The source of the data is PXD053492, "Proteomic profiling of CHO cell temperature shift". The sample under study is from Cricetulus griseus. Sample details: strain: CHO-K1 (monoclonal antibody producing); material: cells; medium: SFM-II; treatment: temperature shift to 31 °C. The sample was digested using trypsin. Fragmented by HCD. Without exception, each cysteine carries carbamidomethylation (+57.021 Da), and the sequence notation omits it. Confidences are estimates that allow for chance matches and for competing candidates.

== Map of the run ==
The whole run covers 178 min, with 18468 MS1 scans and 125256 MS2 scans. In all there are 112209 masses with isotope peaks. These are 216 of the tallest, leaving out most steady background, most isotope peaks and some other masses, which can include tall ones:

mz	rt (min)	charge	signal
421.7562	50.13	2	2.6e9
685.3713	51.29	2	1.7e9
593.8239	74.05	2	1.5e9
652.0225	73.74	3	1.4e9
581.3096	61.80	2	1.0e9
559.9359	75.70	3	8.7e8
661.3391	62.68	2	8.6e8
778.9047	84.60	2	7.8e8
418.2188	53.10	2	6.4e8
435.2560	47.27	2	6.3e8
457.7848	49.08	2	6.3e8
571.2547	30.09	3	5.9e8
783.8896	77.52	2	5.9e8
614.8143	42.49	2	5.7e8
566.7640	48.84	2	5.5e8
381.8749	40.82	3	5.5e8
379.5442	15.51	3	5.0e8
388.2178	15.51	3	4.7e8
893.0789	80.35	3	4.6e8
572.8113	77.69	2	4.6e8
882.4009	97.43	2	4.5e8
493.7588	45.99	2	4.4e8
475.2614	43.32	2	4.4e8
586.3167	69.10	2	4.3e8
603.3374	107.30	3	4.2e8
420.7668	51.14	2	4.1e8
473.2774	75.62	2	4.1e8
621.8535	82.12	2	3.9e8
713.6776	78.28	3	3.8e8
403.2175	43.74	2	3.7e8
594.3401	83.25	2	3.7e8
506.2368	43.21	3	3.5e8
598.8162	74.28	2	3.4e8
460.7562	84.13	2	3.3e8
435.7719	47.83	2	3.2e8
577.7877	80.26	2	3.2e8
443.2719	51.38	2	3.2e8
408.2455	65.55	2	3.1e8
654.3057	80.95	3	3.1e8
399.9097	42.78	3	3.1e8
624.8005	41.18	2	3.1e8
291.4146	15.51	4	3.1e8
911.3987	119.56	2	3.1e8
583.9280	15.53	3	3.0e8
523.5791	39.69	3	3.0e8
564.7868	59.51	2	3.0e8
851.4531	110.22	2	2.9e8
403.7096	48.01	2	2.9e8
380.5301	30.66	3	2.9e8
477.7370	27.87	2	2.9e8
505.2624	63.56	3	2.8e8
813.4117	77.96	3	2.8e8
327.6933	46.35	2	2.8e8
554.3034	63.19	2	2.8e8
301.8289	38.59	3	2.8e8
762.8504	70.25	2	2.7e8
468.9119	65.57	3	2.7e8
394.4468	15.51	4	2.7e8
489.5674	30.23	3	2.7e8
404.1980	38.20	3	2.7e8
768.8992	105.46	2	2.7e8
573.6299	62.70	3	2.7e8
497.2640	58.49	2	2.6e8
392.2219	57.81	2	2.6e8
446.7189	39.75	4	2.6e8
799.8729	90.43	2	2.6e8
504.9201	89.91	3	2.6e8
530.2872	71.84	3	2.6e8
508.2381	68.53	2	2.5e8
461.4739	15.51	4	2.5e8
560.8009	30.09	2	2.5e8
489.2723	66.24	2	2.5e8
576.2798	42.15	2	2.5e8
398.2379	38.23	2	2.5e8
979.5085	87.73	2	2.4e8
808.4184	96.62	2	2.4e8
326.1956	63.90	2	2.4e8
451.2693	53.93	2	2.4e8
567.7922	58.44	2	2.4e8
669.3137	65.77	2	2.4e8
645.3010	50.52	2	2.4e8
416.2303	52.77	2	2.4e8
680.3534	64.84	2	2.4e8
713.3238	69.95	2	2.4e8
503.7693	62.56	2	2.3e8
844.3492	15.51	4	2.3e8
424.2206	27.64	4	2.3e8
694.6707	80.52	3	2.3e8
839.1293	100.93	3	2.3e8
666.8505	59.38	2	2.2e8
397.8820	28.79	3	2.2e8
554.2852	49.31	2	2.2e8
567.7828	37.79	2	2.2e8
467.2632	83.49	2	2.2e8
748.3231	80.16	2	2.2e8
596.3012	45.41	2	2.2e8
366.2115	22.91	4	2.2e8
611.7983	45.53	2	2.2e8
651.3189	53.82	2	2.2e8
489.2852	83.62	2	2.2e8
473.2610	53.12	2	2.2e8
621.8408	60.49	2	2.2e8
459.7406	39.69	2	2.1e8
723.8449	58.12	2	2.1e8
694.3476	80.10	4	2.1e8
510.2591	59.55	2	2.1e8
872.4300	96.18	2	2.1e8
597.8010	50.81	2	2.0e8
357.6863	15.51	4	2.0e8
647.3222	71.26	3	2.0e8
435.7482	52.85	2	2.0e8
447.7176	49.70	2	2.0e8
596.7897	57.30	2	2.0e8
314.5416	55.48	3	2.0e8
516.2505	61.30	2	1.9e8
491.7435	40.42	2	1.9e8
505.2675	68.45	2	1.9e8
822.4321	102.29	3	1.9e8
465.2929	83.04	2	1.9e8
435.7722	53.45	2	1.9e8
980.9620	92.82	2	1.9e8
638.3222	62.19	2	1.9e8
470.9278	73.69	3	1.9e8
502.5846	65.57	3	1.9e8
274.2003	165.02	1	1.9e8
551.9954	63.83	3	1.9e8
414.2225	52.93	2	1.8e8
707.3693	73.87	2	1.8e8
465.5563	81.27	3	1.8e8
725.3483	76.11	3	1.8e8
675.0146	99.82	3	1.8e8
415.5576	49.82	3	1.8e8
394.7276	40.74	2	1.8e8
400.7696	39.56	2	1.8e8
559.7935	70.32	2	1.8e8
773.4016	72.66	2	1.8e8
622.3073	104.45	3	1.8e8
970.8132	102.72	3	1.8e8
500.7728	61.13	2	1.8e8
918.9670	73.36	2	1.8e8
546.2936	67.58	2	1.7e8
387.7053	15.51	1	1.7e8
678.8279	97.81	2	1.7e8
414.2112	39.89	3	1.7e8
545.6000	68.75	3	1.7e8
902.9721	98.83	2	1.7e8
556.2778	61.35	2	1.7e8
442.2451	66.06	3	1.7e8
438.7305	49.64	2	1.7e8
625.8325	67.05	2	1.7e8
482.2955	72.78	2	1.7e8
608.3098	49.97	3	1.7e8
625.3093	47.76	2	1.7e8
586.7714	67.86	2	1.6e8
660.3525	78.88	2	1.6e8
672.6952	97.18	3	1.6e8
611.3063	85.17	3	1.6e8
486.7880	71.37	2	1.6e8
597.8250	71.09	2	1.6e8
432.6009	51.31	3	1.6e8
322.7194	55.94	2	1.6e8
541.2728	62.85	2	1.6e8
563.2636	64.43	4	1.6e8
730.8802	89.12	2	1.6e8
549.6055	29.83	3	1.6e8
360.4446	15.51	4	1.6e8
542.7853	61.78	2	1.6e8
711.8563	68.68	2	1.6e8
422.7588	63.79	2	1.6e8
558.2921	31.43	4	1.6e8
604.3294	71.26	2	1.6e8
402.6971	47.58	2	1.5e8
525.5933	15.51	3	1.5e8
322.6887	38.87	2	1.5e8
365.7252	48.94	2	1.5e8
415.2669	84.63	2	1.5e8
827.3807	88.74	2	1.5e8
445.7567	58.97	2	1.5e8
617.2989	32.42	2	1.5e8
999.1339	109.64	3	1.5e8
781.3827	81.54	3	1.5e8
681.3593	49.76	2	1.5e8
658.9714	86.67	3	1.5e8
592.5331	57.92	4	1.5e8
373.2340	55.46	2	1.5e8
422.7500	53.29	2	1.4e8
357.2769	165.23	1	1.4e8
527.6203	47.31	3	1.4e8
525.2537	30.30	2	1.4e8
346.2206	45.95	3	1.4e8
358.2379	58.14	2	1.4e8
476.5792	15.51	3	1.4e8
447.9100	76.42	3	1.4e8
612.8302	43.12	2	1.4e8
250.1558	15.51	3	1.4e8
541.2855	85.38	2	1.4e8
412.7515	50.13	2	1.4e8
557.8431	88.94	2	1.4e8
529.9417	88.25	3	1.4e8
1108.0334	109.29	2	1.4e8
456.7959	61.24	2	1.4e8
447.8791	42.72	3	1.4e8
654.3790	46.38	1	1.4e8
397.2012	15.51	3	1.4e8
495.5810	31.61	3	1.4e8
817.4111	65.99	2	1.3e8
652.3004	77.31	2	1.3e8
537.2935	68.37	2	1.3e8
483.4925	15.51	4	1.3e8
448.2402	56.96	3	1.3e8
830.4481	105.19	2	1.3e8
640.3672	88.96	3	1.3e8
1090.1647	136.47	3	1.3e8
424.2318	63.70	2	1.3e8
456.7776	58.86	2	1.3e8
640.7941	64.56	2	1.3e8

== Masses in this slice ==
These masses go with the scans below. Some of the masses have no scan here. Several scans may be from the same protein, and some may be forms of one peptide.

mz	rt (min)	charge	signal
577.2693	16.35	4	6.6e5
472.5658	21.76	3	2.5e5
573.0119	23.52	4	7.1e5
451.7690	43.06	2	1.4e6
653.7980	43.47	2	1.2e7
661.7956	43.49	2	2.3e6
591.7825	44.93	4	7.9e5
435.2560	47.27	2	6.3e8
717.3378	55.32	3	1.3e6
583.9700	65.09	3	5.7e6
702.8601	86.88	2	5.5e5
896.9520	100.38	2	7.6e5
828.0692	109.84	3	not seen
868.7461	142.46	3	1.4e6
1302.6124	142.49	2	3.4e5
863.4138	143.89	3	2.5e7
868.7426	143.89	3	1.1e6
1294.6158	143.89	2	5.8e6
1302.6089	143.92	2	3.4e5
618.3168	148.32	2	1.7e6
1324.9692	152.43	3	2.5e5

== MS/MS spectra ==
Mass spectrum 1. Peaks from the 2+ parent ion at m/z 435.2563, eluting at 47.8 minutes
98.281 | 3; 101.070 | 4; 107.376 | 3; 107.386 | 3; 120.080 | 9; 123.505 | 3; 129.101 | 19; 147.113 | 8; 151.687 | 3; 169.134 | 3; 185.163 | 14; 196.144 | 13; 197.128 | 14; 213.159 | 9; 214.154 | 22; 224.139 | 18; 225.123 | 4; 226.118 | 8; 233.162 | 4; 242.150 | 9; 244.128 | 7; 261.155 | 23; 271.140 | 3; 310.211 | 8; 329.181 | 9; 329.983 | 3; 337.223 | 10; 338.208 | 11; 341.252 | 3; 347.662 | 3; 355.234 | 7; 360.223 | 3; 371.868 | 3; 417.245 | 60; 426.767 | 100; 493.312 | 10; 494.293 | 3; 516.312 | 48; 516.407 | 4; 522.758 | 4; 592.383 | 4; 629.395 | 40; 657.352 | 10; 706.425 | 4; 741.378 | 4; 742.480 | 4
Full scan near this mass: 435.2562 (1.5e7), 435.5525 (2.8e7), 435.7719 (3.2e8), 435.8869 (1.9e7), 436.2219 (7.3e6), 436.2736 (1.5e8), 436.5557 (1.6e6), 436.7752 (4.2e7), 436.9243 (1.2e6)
Matched peaks: -
Possible identities: unknown
Several fragments fit a peptide of similar m/z: QLIVGVNK, charge 2, m/z 435.77; its peaks: 147.11 (y1), 242.15 (b2), 261.16 (y2), 355.23 (b3), 360.22 (y3), 417.25 (y4), 516.31 (y5), 629.40 (y6), 742.48 (y7)

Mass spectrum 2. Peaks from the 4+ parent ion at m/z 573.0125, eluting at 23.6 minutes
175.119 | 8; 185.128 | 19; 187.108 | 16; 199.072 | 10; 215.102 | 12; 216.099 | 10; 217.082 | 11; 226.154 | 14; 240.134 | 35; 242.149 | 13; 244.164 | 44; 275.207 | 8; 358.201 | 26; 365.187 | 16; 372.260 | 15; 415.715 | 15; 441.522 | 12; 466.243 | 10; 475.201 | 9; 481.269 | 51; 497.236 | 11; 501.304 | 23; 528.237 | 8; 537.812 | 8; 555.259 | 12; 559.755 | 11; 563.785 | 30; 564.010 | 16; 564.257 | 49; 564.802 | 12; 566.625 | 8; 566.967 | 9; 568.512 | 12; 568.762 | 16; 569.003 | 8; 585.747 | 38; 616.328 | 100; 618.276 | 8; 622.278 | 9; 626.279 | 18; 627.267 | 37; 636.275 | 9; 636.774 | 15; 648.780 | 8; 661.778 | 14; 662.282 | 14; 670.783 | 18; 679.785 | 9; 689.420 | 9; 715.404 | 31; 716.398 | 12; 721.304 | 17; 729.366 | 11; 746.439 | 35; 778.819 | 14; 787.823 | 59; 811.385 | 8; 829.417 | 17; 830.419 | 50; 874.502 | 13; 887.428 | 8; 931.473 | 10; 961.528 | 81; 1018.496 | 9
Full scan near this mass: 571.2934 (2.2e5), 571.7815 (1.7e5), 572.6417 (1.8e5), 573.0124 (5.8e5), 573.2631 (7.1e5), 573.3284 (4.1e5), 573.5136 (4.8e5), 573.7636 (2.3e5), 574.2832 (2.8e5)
Matched peaks: 244.16 (y2 +PK), 372.26 (y3 +K), 501.30 (y4 +E), 616.33 (y5 +D), 715.40 (y6 +V), 358.20 (y6++), 830.42 (y7 +D), 415.72 (y7++), 931.47 (y8 +T), 466.24 (y8++), 1018.50 (y9 +S), 555.26 (y15+++), 240.13 (b2 +[-17.0265]-QK), 497.24 (b4 +QE), 626.28 (b5 +E), 811.39 (b7 +GK), 528.24 (b9++ +ED), 585.75 (b10++ +D), 636.28 (b11++ +T), 679.79 (b12++ +S), 787.82 (b14++ +TD), 226.15 (y2-H2O), 242.15 (y4-H2O++), 627.27 (b11-H2O++), 670.78 (b12-H2O++), 721.30 (b13-H2O++), 778.82 (b14-H2O++), 568.51 (parent-H2O++++), 568.76 (parent-NH3++++), 187.11 (int. DV-CO), 199.07 (int. DT-H2O), 215.10 (int. DV), 217.08 (int. DT)
Possible identities: {"[-17.0265]-QKQEEGKEDDTSTDVDEKPK": "99%"}

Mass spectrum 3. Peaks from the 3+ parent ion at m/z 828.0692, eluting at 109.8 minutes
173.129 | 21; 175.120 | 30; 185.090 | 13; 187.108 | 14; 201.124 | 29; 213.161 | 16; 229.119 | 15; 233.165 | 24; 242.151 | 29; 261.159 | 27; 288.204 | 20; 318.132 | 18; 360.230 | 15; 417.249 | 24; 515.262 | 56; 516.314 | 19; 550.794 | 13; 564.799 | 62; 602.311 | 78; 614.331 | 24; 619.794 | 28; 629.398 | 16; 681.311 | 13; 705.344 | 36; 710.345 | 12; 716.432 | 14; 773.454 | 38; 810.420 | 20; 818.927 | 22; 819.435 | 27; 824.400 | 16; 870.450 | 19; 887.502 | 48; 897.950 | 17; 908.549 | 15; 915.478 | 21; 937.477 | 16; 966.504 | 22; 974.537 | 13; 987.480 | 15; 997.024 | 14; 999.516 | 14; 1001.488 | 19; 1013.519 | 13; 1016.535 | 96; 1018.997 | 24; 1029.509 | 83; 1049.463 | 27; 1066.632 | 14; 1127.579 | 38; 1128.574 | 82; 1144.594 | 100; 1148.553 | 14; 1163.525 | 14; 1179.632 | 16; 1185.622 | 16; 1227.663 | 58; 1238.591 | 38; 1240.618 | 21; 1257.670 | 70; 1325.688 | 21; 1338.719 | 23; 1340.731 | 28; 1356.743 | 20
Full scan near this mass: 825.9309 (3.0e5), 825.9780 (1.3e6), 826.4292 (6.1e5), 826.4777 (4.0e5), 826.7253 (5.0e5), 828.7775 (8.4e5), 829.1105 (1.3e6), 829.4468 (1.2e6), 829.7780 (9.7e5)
Matched peaks: -
Possible identities: none found

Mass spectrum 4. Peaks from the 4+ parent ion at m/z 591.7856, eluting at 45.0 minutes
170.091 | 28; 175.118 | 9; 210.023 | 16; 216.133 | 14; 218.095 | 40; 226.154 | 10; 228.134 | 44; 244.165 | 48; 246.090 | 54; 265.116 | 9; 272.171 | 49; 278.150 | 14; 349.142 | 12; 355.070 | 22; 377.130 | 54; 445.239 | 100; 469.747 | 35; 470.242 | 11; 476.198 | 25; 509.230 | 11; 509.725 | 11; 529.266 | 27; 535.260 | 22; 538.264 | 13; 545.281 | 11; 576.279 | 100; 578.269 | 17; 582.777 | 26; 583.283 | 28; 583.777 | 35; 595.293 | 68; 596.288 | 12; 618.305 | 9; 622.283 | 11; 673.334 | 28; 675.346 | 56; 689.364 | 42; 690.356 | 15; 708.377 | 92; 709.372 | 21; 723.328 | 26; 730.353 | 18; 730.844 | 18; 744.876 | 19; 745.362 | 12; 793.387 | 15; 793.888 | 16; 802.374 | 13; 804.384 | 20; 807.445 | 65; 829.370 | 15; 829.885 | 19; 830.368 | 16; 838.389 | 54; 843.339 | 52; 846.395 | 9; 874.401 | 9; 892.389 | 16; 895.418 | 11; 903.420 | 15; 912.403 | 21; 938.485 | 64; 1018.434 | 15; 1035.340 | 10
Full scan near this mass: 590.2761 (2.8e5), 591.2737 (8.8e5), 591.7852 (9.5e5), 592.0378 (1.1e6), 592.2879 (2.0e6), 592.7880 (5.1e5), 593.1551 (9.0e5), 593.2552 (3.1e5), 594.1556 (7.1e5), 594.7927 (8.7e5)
Matched peaks: 244.17 (y2 +PK), 445.24 (y5 +GGS), 576.28 (y6 +M), 689.36 (y7 +L), 804.38 (y8 +D), 846.40 (y17++), 216.13 (b2 +SK), 673.33 (b13++), 730.35 (b14++ +N), 838.39 (b16++ +TD), 226.15 (y2-H2O), 246.09 (int. MGG)
Possible identities: {"SKESLQEAGKSEANTDLMGGSPK": "90%"}

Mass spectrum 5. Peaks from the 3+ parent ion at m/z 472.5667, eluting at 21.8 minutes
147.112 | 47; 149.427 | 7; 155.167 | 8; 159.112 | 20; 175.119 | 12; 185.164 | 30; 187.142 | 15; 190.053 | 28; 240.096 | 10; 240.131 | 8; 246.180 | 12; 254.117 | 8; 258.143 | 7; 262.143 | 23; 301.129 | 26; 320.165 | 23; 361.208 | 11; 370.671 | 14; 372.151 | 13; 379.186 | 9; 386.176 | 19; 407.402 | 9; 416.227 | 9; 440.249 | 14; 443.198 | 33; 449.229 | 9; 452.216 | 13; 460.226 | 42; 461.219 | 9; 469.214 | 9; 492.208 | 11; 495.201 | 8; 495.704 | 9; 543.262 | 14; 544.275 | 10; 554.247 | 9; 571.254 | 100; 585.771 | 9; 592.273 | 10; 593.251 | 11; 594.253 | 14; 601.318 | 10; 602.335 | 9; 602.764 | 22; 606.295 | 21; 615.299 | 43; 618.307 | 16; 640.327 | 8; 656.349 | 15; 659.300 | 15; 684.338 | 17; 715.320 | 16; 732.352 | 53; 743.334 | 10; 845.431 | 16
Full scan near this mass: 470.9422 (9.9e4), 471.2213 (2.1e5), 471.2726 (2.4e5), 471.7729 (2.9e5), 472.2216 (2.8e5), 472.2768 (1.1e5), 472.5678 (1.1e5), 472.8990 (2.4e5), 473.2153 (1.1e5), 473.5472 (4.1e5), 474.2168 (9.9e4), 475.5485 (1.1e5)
Matched peaks: 147.11 (y1 +K), 262.14 (y2 +D), 361.21 (y3 +V), 618.31 (y5 +EQ), 732.35 (y6 +N), 845.43 (y7 +I), 386.18 (b4), 443.20 (b5 +G), 571.25 (b6 +Q), 684.34 (b7 +I), 715.32 (y6-NH3), 543.26 (a6), 372.15 (int. NEQ)
Possible identities: {"RGGDGQINEQVDK": "99%"}

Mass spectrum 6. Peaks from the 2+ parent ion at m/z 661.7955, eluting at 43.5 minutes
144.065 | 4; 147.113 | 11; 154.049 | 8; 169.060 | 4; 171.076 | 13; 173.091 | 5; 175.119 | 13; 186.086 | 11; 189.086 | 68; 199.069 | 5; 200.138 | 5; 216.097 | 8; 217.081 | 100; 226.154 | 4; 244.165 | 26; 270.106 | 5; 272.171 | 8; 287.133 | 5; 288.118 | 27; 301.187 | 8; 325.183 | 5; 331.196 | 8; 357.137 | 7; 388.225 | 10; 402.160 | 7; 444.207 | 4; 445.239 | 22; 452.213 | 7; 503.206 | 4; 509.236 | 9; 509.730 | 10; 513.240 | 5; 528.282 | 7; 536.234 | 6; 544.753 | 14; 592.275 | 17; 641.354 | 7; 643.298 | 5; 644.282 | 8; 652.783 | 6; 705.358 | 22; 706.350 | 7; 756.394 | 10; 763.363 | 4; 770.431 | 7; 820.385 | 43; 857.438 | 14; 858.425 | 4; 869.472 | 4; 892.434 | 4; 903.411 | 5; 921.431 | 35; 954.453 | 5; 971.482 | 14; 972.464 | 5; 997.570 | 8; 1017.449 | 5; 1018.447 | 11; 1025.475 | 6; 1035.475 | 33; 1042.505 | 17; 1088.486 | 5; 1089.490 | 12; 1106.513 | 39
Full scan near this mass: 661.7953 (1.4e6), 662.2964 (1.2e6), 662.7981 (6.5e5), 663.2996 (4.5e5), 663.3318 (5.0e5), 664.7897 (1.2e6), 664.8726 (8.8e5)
Matched peaks: 147.11 (y1 +K), 244.17 (y2 +P), 331.20 (y3 +S), 445.24 (y5 +GG), 592.28 (y6 +M[+15.9949]), 705.36 (y7 +L), 820.39 (y8 +D), 921.43 (y9 +T), 1035.48 (y10 +N), 1106.51 (y11 +A), 217.08 (b2 +SE), 288.12 (b3 +A), 402.16 (b4 +N), 503.21 (b5 +T), 226.15 (y2-H2O), 857.44 (y9-CH4SO), 452.21 (y9-H2O++), 971.48 (y10-CH4SO), 1018.45 (y10-NH3), 509.24 (y10-H2O++), 509.73 (y10-NH3++), 1089.49 (y11-NH3), 544.75 (y11-H2O++), 199.07 (b2-H2O), 270.11 (b3-H2O), 189.09 (a2), 186.09 (int. AN), 216.10 (int. NT), 287.13 (int. ANT), 444.21 (int. NTDL)
Possible identities: {"SEANTDLM[+15.9949]GGSPK": "99%"}

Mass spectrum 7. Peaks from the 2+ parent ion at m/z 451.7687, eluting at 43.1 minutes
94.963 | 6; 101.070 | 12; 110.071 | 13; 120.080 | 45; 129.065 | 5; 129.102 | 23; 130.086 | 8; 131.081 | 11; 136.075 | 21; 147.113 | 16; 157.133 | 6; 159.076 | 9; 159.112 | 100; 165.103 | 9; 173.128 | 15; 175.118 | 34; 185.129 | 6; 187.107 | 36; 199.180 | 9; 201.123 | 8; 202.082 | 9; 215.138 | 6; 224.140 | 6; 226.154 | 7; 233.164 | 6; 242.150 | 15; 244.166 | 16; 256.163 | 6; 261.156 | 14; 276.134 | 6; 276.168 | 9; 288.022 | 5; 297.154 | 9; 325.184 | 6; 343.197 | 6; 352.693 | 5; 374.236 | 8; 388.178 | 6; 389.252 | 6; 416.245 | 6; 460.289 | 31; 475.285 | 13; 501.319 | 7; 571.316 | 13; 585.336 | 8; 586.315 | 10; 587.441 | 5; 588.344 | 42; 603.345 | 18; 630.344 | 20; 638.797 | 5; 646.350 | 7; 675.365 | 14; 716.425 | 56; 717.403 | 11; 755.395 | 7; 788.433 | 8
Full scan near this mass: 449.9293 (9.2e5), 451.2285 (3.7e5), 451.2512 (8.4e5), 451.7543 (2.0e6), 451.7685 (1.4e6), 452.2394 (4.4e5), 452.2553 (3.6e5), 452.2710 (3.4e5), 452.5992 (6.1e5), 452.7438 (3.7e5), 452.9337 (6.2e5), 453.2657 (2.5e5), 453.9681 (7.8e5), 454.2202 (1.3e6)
Matched peaks: 147.11 (y1 +K), 261.16 (y2 +N), 374.24 (y3 +I), 475.29 (y4 +T), 603.35 (y5 +Q), 716.43 (y6 +L), 187.11 (b2 +SV), 129.10 (y1-H2O), 130.09 (y1-NH3), 585.34 (y5-H2O), 586.32 (y5-NH3), 159.11 (a2), 325.18 (int. LQT-H2O), 343.20 (int. LQT), 101.07 (imm(Q))
Possible identities: {"SVLQTINK": "99%"}
Likely also present: GGSLQALTR, charge 2, m/z 451.75; its peaks: 175.12 (y1), 202.08 (b3), 276.17 (y2), 389.25 (y3), 460.29 (y4), 588.34 (y5)

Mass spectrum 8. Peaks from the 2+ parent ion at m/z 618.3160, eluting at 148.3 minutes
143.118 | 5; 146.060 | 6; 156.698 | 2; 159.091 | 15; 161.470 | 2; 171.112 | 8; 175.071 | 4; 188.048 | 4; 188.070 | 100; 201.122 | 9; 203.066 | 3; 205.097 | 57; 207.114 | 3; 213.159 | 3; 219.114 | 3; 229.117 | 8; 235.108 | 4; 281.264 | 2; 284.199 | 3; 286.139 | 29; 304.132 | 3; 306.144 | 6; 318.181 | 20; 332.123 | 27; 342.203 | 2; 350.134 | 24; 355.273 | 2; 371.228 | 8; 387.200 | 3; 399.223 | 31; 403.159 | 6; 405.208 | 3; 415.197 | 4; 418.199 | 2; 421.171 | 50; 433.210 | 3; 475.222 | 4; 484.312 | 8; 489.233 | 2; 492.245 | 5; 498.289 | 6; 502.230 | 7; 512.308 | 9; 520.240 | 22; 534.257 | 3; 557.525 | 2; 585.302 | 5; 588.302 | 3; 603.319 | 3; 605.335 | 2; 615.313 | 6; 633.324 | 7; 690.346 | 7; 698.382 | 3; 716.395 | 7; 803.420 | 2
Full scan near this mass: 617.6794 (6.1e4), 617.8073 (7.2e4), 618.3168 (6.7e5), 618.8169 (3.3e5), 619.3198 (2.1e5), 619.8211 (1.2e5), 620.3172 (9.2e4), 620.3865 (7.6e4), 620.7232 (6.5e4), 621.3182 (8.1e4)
Matched peaks: 492.25 (y4), 605.34 (y5 +I), 229.12 (b2 +[+42.0106]-VS), 286.14 (b3 +G), 534.26 (b5 +TF), 475.22 (y4-NH3), 588.30 (y5-NH3), 201.12 (a2)
Possible identities: {"[+42.0106]-VSGTFPIESTR": "35%", "anything else": "65%"}

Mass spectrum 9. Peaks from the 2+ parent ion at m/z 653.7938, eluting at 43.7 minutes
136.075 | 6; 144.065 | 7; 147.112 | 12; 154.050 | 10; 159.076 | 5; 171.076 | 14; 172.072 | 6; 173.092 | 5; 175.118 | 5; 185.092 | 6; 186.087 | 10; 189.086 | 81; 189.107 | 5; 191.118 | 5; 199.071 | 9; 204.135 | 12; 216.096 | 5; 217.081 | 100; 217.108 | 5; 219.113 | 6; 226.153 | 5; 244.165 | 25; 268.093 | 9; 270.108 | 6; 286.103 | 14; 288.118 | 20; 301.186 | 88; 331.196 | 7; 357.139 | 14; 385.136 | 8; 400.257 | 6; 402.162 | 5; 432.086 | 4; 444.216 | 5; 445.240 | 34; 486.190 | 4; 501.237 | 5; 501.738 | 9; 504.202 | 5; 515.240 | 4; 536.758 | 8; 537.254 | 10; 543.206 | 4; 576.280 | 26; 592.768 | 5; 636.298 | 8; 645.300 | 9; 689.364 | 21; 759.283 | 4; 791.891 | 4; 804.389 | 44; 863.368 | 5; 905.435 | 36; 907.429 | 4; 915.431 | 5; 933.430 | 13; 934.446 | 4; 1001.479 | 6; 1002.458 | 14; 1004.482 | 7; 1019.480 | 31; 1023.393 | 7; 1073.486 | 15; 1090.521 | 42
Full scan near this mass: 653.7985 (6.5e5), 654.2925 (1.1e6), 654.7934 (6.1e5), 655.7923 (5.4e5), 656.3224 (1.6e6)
Against scan 6, the neutral mass is about 16.00 Da lighter. Shared peaks include scan 6's b2, b3, b4, y1, y2, y3 and y5. Moved by the same mass: scan 6's y6 to 576.28, y7 to 689.36, y8 to 804.39, y9 to 905.44, y10 to 1019.48.
Matched peaks: 147.11 (y1 +K), 244.17 (y2 +P), 331.20 (y3 +S), 445.24 (y5 +GG), 576.28 (y6 +M), 689.36 (y7 +L), 804.39 (y8 +D), 905.44 (y9 +T), 1019.48 (y10 +N), 1090.52 (y11 +A), 217.08 (b2 +SE), 288.12 (b3 +A), 402.16 (b4 +N), 226.15 (y2-H2O), 444.22 (y9-H2O++), 1002.46 (y10-NH3), 501.24 (y10-H2O++), 1073.49 (y11-NH3), 536.76 (y11-H2O++), 537.25 (y11-NH3++), 199.07 (b2-H2O), 270.11 (b3-H2O), 385.14 (b4-NH3), 189.09 (a2), 185.09 (int. SP), 186.09 (int. AN), 216.10 (int. NT)
Possible identities: {"SEANTDLMGGSPK": "90%"}

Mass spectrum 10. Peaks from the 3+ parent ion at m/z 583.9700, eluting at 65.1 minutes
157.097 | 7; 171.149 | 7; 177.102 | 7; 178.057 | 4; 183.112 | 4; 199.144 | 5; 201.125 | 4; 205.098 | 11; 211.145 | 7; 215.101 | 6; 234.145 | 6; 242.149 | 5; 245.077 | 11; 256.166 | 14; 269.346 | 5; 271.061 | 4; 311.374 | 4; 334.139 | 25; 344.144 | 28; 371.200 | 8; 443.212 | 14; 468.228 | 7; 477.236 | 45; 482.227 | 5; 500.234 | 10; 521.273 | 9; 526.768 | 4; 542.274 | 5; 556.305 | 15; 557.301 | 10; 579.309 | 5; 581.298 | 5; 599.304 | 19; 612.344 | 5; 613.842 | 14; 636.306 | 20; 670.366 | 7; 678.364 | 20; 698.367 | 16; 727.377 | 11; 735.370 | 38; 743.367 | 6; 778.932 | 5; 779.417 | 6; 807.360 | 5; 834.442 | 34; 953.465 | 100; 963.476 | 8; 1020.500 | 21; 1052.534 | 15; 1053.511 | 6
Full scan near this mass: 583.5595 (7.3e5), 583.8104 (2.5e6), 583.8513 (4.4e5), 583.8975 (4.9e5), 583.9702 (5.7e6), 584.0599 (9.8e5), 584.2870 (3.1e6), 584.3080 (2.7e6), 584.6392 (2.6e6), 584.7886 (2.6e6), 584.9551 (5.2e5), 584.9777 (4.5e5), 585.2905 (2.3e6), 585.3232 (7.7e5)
Matched peaks: 234.15 (y2 +SK), 371.20 (y3 +H), 612.34 (y5 +QI), 727.38 (y6 +D), 953.47 (y8 +PE), 477.24 (y8++), 1052.53 (y9 +V), 526.77 (y9++), 157.10 (b2 +VG), 256.17 (b3 +V), 599.30 (b6 +VDE), 698.37 (b7 +V), 177.10 (y3-H2O++), 468.23 (y8-H2O++), 581.30 (b6-H2O), 779.42 (b8-H2O), 171.15 (int. VV-CO), 199.14 (int. VV), 215.10 (int. VD), 242.15 (int. QI), 245.08 (int. DE), 344.14 (int. VDE), 443.21 (int. VVDE)
Possible identities: {"VGVVDEVVPEDQIHSK": "99%"}

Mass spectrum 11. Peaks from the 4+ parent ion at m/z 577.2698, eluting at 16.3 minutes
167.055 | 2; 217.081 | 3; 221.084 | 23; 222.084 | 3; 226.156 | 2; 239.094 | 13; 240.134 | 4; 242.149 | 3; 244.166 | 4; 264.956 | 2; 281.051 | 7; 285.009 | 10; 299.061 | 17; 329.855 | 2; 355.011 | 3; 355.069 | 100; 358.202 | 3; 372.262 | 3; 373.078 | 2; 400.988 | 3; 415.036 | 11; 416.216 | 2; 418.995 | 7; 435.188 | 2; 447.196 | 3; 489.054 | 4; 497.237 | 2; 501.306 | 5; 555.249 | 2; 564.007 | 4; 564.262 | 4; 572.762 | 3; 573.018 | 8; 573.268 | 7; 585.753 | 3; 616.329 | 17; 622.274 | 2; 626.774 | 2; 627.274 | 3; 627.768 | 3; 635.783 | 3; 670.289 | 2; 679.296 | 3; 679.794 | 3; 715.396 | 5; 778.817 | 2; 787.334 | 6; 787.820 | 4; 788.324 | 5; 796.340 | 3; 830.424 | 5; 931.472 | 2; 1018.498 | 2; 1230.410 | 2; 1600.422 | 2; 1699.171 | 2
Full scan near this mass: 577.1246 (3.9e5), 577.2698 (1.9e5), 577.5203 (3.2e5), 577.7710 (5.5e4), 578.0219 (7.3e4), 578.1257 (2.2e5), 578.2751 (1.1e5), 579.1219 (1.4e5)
Compared with scan 2, the neutral mass is about 17.03 Da heavier. The peaks in common include that scan's y4, y5, y6, y6++, y7, y8, y9 and y15+++. Shifted by that mass, divided by the ion's charge: scan 2's b14++ to 796.34.
Matched peaks: 244.17 (y2 +PK), 372.26 (y3 +K), 501.31 (y4 +E), 616.33 (y5 +D), 715.40 (y6 +V), 358.20 (y6++), 830.42 (y7 +D), 931.47 (y8 +T), 1018.50 (y9 +S), 555.25 (y15+++), 796.34 (b14++), 564.26 (b15+++ +V), 226.16 (y2-H2O), 242.15 (y4-H2O++), 240.13 (b2-NH3), 497.24 (b4-NH3), 585.75 (b10-NH3++), 635.78 (b11-H2O++), 679.30 (b12-H2O++), 679.79 (b12-NH3++), 787.33 (b14-H2O++), 787.82 (b14-NH3++), 572.76 (parent-H2O++++), 573.02 (parent-NH3++++), 573.27 (parent-NH3++++ M+1), 788.32 (b14-NH3++ M+1)
Possible identities: {"QKQEEGKEDDTSTDVDEKPK": "90%"}

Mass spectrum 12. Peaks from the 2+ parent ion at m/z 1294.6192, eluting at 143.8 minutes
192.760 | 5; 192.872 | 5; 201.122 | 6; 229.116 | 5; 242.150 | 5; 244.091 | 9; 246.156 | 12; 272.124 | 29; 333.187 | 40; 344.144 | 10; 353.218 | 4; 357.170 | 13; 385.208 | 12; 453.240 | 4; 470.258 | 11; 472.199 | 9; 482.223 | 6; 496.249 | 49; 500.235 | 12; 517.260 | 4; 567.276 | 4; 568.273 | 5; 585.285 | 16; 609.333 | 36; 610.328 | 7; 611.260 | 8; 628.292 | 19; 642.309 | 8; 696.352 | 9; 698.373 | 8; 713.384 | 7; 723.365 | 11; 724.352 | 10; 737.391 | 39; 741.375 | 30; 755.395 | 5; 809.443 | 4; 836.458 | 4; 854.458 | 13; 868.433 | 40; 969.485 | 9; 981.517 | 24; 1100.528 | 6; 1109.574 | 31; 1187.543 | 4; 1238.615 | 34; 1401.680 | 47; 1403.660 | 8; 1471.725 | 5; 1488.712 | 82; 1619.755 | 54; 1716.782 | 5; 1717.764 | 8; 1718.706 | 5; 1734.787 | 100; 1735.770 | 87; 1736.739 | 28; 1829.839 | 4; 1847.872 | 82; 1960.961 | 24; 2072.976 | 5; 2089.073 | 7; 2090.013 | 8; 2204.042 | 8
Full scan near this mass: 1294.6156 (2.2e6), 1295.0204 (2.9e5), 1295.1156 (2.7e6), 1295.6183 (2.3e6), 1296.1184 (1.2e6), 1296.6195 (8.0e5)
Matched peaks: 246.16 (y2 +AR), 333.19 (y3 +S), 496.25 (y4 +Y), 609.33 (y5 +L), 737.39 (y6 +Q), 868.43 (y7 +M), 981.52 (y8 +L), 1109.57 (y9 +Q), 1238.62 (y10 +E), 1401.68 (y11 +Y), 1488.71 (y12 +S), 1619.76 (y13 +M), 1734.79 (y14 +D), 1847.87 (y15 +L), 1960.96 (y16 +L), 2204.04 (y18 +DQ), 272.12 (b3 +GVD), 385.21 (b4 +L), 500.24 (b5 +D), 628.29 (b6 +Q), 741.38 (b7 +L), 854.46 (b8 +L), 969.49 (b9 +D), 1100.53 (b10 +M), 1716.78 (y14-H2O), 1717.76 (y14-NH3), 1829.84 (y15-H2O), 482.22 (b5-H2O), 611.26 (b6-NH3), 723.37 (b7-H2O), 724.35 (b7-NH3), 713.38 (a7), 201.12 (int. DL-CO), 229.12 (int. DL), 242.15 (int. QL), 244.09 (int. DQ), 344.14 (int. DLD), 470.26 (int. LDQL)
Possible identities: {"GVDLDQLLDMSYEQLMQLYSAR": "99%"}

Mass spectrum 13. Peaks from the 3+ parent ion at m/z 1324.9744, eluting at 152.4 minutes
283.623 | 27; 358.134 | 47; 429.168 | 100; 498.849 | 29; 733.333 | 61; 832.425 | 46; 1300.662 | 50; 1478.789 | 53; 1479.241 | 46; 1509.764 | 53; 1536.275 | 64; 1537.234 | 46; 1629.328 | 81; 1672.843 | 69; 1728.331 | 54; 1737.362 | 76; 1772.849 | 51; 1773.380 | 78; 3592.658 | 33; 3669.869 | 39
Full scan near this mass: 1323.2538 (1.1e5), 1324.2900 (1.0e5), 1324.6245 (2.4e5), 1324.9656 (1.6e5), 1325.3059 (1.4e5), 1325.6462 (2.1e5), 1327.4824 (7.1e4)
Matched peaks: 1509.76 (y13), 1300.66 (y23++), 1478.79 (y26++ +NLE), 1536.28 (y27++ +D), 1629.33 (y28++ +W), 1672.84 (y29++ +S), 1737.36 (y30++ +E), 1772.85 (y31++ +A), 358.13 (b3 +DQN), 429.17 (b4 +A), 1728.33 (y30-H2O++)
Possible identities: {"DQNAAESWDNLEADLIELSHLVTDFSLLVN[+0.9840]SQQEK": "10%", "DQNAAESWDNLEADLIELSHLVTDFSLLVNSQQ[+0.9840]EK": "5%", "DQNAAESWDNLEADLIELSHLVTDFSLLVNSQ[+0.9840]QEK": "5%", "DQNAAESWDN[+0.9840]LEADLIELSHLVTDFSLLVNSQQEK": "5%", "anything else": "75%"}

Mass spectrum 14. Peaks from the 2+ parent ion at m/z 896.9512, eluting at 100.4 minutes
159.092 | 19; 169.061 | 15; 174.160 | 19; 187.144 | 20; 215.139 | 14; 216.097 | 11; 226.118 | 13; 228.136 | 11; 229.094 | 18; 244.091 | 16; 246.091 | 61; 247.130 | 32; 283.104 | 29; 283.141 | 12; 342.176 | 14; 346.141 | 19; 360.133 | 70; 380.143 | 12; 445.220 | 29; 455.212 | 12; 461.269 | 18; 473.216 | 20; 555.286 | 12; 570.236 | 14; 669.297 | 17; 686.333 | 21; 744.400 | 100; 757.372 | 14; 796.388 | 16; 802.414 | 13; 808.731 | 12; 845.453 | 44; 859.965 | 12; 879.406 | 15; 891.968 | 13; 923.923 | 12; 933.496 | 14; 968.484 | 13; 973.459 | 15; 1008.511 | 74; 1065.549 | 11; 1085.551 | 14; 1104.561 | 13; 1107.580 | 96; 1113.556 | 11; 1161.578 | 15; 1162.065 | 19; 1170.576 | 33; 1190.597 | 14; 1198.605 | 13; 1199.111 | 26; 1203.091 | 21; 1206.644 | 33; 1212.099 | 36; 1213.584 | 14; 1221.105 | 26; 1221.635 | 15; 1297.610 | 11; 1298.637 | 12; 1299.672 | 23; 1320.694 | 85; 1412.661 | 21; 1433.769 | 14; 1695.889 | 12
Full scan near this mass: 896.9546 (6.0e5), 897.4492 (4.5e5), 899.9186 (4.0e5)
Matched peaks: 461.27 (y4), 744.40 (y6 +PW), 845.45 (y7 +T), 1008.51 (y8 +Y), 1107.58 (y9 +V), 1206.64 (y10 +V), 1320.69 (y11 +N), 1433.77 (y12 +I), 246.09 (b2 +MN), 360.13 (b3 +N), 473.22 (b4 +I), 686.33 (b6 +NV), 455.21 (b4-H2O), 570.24 (b5-NH3), 669.30 (b6-NH3), 445.22 (a4), 228.14 (int. NI), 229.09 (int. NN), 342.18 (int. NNI), 159.09 (imm(W))
Possible identities: {"MNNINVVYTPWSNLK": "99%"}

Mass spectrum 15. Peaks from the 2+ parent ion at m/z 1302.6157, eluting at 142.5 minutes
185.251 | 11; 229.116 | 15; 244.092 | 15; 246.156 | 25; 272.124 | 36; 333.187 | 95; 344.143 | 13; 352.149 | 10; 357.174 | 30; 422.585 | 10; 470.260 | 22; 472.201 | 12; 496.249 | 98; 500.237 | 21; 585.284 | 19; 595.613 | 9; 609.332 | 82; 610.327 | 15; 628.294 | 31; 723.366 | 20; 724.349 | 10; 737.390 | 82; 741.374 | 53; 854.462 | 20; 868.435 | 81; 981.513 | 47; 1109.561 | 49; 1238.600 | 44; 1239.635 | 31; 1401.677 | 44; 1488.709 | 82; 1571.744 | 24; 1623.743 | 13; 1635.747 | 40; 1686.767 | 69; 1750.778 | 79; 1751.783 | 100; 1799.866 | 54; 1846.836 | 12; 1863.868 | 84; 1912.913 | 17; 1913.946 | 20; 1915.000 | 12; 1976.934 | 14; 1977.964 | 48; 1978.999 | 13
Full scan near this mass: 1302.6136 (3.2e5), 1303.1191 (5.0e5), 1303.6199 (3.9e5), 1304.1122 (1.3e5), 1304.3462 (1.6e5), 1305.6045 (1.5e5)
Compared with scan 12, the neutral mass is about 15.99 Da heavier. The peaks in common include scan 12's y5, y6, y7, y8, y9, y10, y11 and y12. Shifted by that mass: that scan's y13 to 1635.75, y14 to 1750.78, y15 to 1863.87, y16 to 1976.93.
Matched peaks: 246.16 (y2 +AR), 333.19 (y3 +S), 496.25 (y4 +Y), 609.33 (y5 +L), 737.39 (y6 +Q), 868.44 (y7 +M), 981.51 (y8 +L), 1109.56 (y9 +Q), 1238.60 (y10 +E), 1401.68 (y11 +Y), 1488.71 (y12 +S), 1635.75 (y13 +M[+15.9949]), 1750.78 (y14 +D), 1863.87 (y15 +L), 1976.93 (y16 +L), 272.12 (b3 +GVD), 500.24 (b5 +LD), 628.29 (b6 +Q), 741.37 (b7 +L), 854.46 (b8 +L), 1623.74 (b14), 1571.74 (y13-CH4SO), 1686.77 (y14-CH4SO), 1799.87 (y15-CH4SO), 1846.84 (y15-NH3), 723.37 (b7-H2O), 724.35 (b7-NH3), 229.12 (int. DL), 244.09 (int. DQ), 344.14 (int. DLD), 357.17 (int. LDQ), 470.26 (int. LDQL), 472.20 (int. DLDQ), 1751.78 (y14 M+1)
Possible identities: {"GVDLDQLLDM[+15.9949]SYEQLMQLYSAR": "99%"}

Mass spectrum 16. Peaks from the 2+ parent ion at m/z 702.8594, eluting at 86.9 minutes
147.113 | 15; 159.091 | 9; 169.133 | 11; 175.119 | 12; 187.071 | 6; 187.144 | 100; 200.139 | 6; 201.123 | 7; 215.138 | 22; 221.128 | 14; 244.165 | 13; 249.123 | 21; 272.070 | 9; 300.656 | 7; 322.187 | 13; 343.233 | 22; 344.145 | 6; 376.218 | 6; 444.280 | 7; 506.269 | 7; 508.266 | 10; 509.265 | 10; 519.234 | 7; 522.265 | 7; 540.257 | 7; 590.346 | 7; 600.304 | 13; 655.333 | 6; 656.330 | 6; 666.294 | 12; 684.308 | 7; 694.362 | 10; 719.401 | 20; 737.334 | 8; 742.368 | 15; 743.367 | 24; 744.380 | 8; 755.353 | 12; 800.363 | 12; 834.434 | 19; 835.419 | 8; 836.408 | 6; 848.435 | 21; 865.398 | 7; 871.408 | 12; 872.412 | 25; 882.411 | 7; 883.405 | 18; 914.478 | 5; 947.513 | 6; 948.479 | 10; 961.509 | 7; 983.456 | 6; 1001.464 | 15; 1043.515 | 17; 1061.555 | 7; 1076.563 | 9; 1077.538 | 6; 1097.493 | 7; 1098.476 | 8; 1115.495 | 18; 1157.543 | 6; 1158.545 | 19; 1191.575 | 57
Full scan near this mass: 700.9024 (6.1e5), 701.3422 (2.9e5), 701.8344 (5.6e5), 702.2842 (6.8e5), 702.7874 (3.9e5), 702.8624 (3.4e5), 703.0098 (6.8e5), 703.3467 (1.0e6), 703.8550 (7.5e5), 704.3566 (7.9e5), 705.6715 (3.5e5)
Matched peaks: -
Possible identities: unassigned
Several fragments fit a peptide of similar m/z: EGAAHAFAQYNLDQFTPVK, charge 3, m/z 703.01; its peaks: 147.11 (y1), 187.07 (b2), 343.23 (y3), 444.28 (y4), 684.31 (b7), 834.43 (y7), 883.41 (b9), 947.51 (y8)

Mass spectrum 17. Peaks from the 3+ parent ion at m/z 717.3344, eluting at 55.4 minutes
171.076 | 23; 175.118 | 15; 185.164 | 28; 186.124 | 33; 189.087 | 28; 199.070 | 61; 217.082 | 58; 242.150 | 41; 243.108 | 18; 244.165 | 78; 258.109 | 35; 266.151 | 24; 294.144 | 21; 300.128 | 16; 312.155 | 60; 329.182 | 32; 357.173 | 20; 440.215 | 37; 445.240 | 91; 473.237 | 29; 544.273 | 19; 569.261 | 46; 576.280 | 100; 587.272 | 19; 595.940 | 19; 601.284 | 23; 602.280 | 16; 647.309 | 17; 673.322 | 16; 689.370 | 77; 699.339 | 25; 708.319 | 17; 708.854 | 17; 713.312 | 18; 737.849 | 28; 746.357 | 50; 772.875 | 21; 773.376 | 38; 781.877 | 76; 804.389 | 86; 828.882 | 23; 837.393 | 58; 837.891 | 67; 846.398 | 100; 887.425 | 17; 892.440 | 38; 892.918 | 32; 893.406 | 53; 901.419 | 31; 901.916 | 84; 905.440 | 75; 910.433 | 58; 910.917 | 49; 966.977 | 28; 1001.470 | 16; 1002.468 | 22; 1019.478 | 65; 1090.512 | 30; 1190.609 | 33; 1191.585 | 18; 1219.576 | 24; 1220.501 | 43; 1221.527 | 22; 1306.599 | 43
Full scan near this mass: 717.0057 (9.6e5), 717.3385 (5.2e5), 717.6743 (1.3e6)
Matched peaks: 244.17 (y2 +PK), 445.24 (y5 +GGS), 576.28 (y6 +M), 689.37 (y7 +L), 804.39 (y8 +D), 905.44 (y9 +T), 1019.48 (y10 +N), 1090.51 (y11 +A), 1219.58 (y12 +E), 1306.60 (y13 +S), 746.36 (y15++ +GK), 781.88 (y16++ +A), 846.40 (y17++ +E), 910.43 (y18++ +Q), 966.98 (y19++ +L), 217.08 (b2 +ES), 587.27 (b5 +LQE), 673.32 (b13++), 887.43 (y9-H2O), 1001.47 (y10-H2O), 1002.47 (y10-NH3), 601.28 (y12-H2O++), 708.85 (y14-H2O++), 737.85 (y15-NH3++), 772.88 (y16-H2O++), 773.38 (y16-NH3++), 837.39 (y17-H2O++), 837.89 (y17-NH3++), 901.42 (y18-H2O++), 901.92 (y18-NH3++), 199.07 (b2-H2O), 312.16 (b3-H2O), 440.22 (b4-H2O), 569.26 (b5-H2O), 189.09 (a2), 186.12 (int. GK), 242.15 (int. LQ), 258.11 (int. QE), 329.18 (int. SLQ)
Possible identities: {"ESLQEAGKSEANTDLMGGSPK selected as M+1": "98%"}

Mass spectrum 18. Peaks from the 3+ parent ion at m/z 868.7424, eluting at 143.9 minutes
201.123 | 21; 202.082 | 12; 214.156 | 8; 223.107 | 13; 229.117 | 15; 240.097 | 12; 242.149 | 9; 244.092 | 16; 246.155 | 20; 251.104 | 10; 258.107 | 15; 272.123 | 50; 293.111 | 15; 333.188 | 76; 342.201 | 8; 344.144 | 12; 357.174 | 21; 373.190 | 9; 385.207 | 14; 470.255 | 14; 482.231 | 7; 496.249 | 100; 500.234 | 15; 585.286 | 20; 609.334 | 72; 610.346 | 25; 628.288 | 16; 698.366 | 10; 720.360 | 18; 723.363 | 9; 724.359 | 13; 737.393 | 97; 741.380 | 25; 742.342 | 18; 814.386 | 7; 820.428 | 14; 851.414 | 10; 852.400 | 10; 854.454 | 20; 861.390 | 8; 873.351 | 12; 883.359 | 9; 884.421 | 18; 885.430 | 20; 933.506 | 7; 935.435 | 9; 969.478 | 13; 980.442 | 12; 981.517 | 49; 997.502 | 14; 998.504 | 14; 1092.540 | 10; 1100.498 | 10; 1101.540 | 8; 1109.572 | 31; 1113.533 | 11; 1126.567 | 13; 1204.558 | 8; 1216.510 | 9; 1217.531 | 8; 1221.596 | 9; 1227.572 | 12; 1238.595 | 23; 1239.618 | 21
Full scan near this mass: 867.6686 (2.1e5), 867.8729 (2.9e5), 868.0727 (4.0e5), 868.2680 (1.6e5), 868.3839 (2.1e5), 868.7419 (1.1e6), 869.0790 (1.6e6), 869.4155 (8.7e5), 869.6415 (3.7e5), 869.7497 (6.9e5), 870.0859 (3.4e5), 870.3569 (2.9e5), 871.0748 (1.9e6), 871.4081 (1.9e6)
Same neutral mass as scan 15, at another charge. Recurring here: that scan's b8, y2, y3, y4, y5, y6, y8 and y9.
Matched peaks: 246.16 (y2 +AR), 333.19 (y3 +S), 496.25 (y4 +Y), 609.33 (y5 +L), 737.39 (y6 +Q), 981.52 (y8 +LM), 1109.57 (y9 +Q), 272.12 (b3 +GVD), 385.21 (b4 +L), 500.23 (b5 +D), 628.29 (b6 +Q), 741.38 (b7 +L), 854.45 (b8 +L), 969.48 (b9 +D), 720.36 (y6-NH3), 851.41 (y7-NH3), 1092.54 (y9-NH3), 1221.60 (y10-NH3), 723.36 (b7-H2O), 201.12 (int. DL-CO), 214.16 (int. QL-CO), 223.11 (int. SY-CO), 229.12 (int. DL), 240.10 (int. EQ-H2O), 242.15 (int. QL), 244.09 (int. DQ), 251.10 (int. SY), 258.11 (int. EQ), 293.11 (int. YE), 342.20 (int. LLD), 344.14 (int. DLD), 357.17 (int. LDQ), 373.19 (int. QLM)
Possible identities: {"GVDLDQLLDM[+15.9949]SYEQLMQLYSAR": "99%"}

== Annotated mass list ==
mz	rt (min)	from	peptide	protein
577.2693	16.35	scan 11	QKQEEGKEDDTSTDVDEKPK	Slc16a1
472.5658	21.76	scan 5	RGGDGQINEQVDK	Pex14
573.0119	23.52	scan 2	[-17.0265]-QKQEEGKEDDTSTDVDEKPK	Slc16a1
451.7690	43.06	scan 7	SVLQTINK	Slc16a1
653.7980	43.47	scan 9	SEANTDLMGGSPK	Slc16a1
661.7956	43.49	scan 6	SEANTDLM[+15.9949]GGSPK	Slc16a1
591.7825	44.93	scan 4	SKESLQEAGKSEANTDLMGGSPK	Slc16a1
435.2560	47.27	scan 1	unassigned	-
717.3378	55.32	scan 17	ESLQEAGKSEANTDLMGGSPK selected as M+1	Slc16a1
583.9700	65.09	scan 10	VGVVDEVVPEDQIHSK	Eci1
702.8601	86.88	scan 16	unassigned	-
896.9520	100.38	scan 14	MNNINVVYTPWSNLK	Ccdc25
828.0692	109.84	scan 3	unassigned	-
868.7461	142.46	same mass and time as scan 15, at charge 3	GVDLDQLLDM[+15.9949]SYEQLMQLYSAR	Rps15
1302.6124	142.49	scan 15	GVDLDQLLDM[+15.9949]SYEQLMQLYSAR	Rps15
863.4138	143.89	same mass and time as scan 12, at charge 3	GVDLDQLLDMSYEQLMQLYSAR	Rps15
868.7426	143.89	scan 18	GVDLDQLLDM[+15.9949]SYEQLMQLYSAR	Rps15
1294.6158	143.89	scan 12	GVDLDQLLDMSYEQLMQLYSAR	Rps15
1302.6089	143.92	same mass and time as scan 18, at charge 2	GVDLDQLLDM[+15.9949]SYEQLMQLYSAR	Rps15
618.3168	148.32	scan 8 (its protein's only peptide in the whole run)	[+42.0106]-VSGTFPIESTR (only a guess)	B-lymphocyte antigen CD20 (A0A9J7GSD9), if the peptide is right (rests on one peptide)
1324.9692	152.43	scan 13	DQNAAESWDNLEADLIELSHLVTDFSLLVN[+0.9840]SQQEK (only a guess)	Stx17, if the peptide is right

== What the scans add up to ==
- Scans 2, 4, 6, 7, 9, 11 and 17: 5 peptides of Monocarboxylate transporter 1 (Slc16a1, G3IDS7). These scans cover residues 210-232, 237-244 and 451-470 of its 494 residues.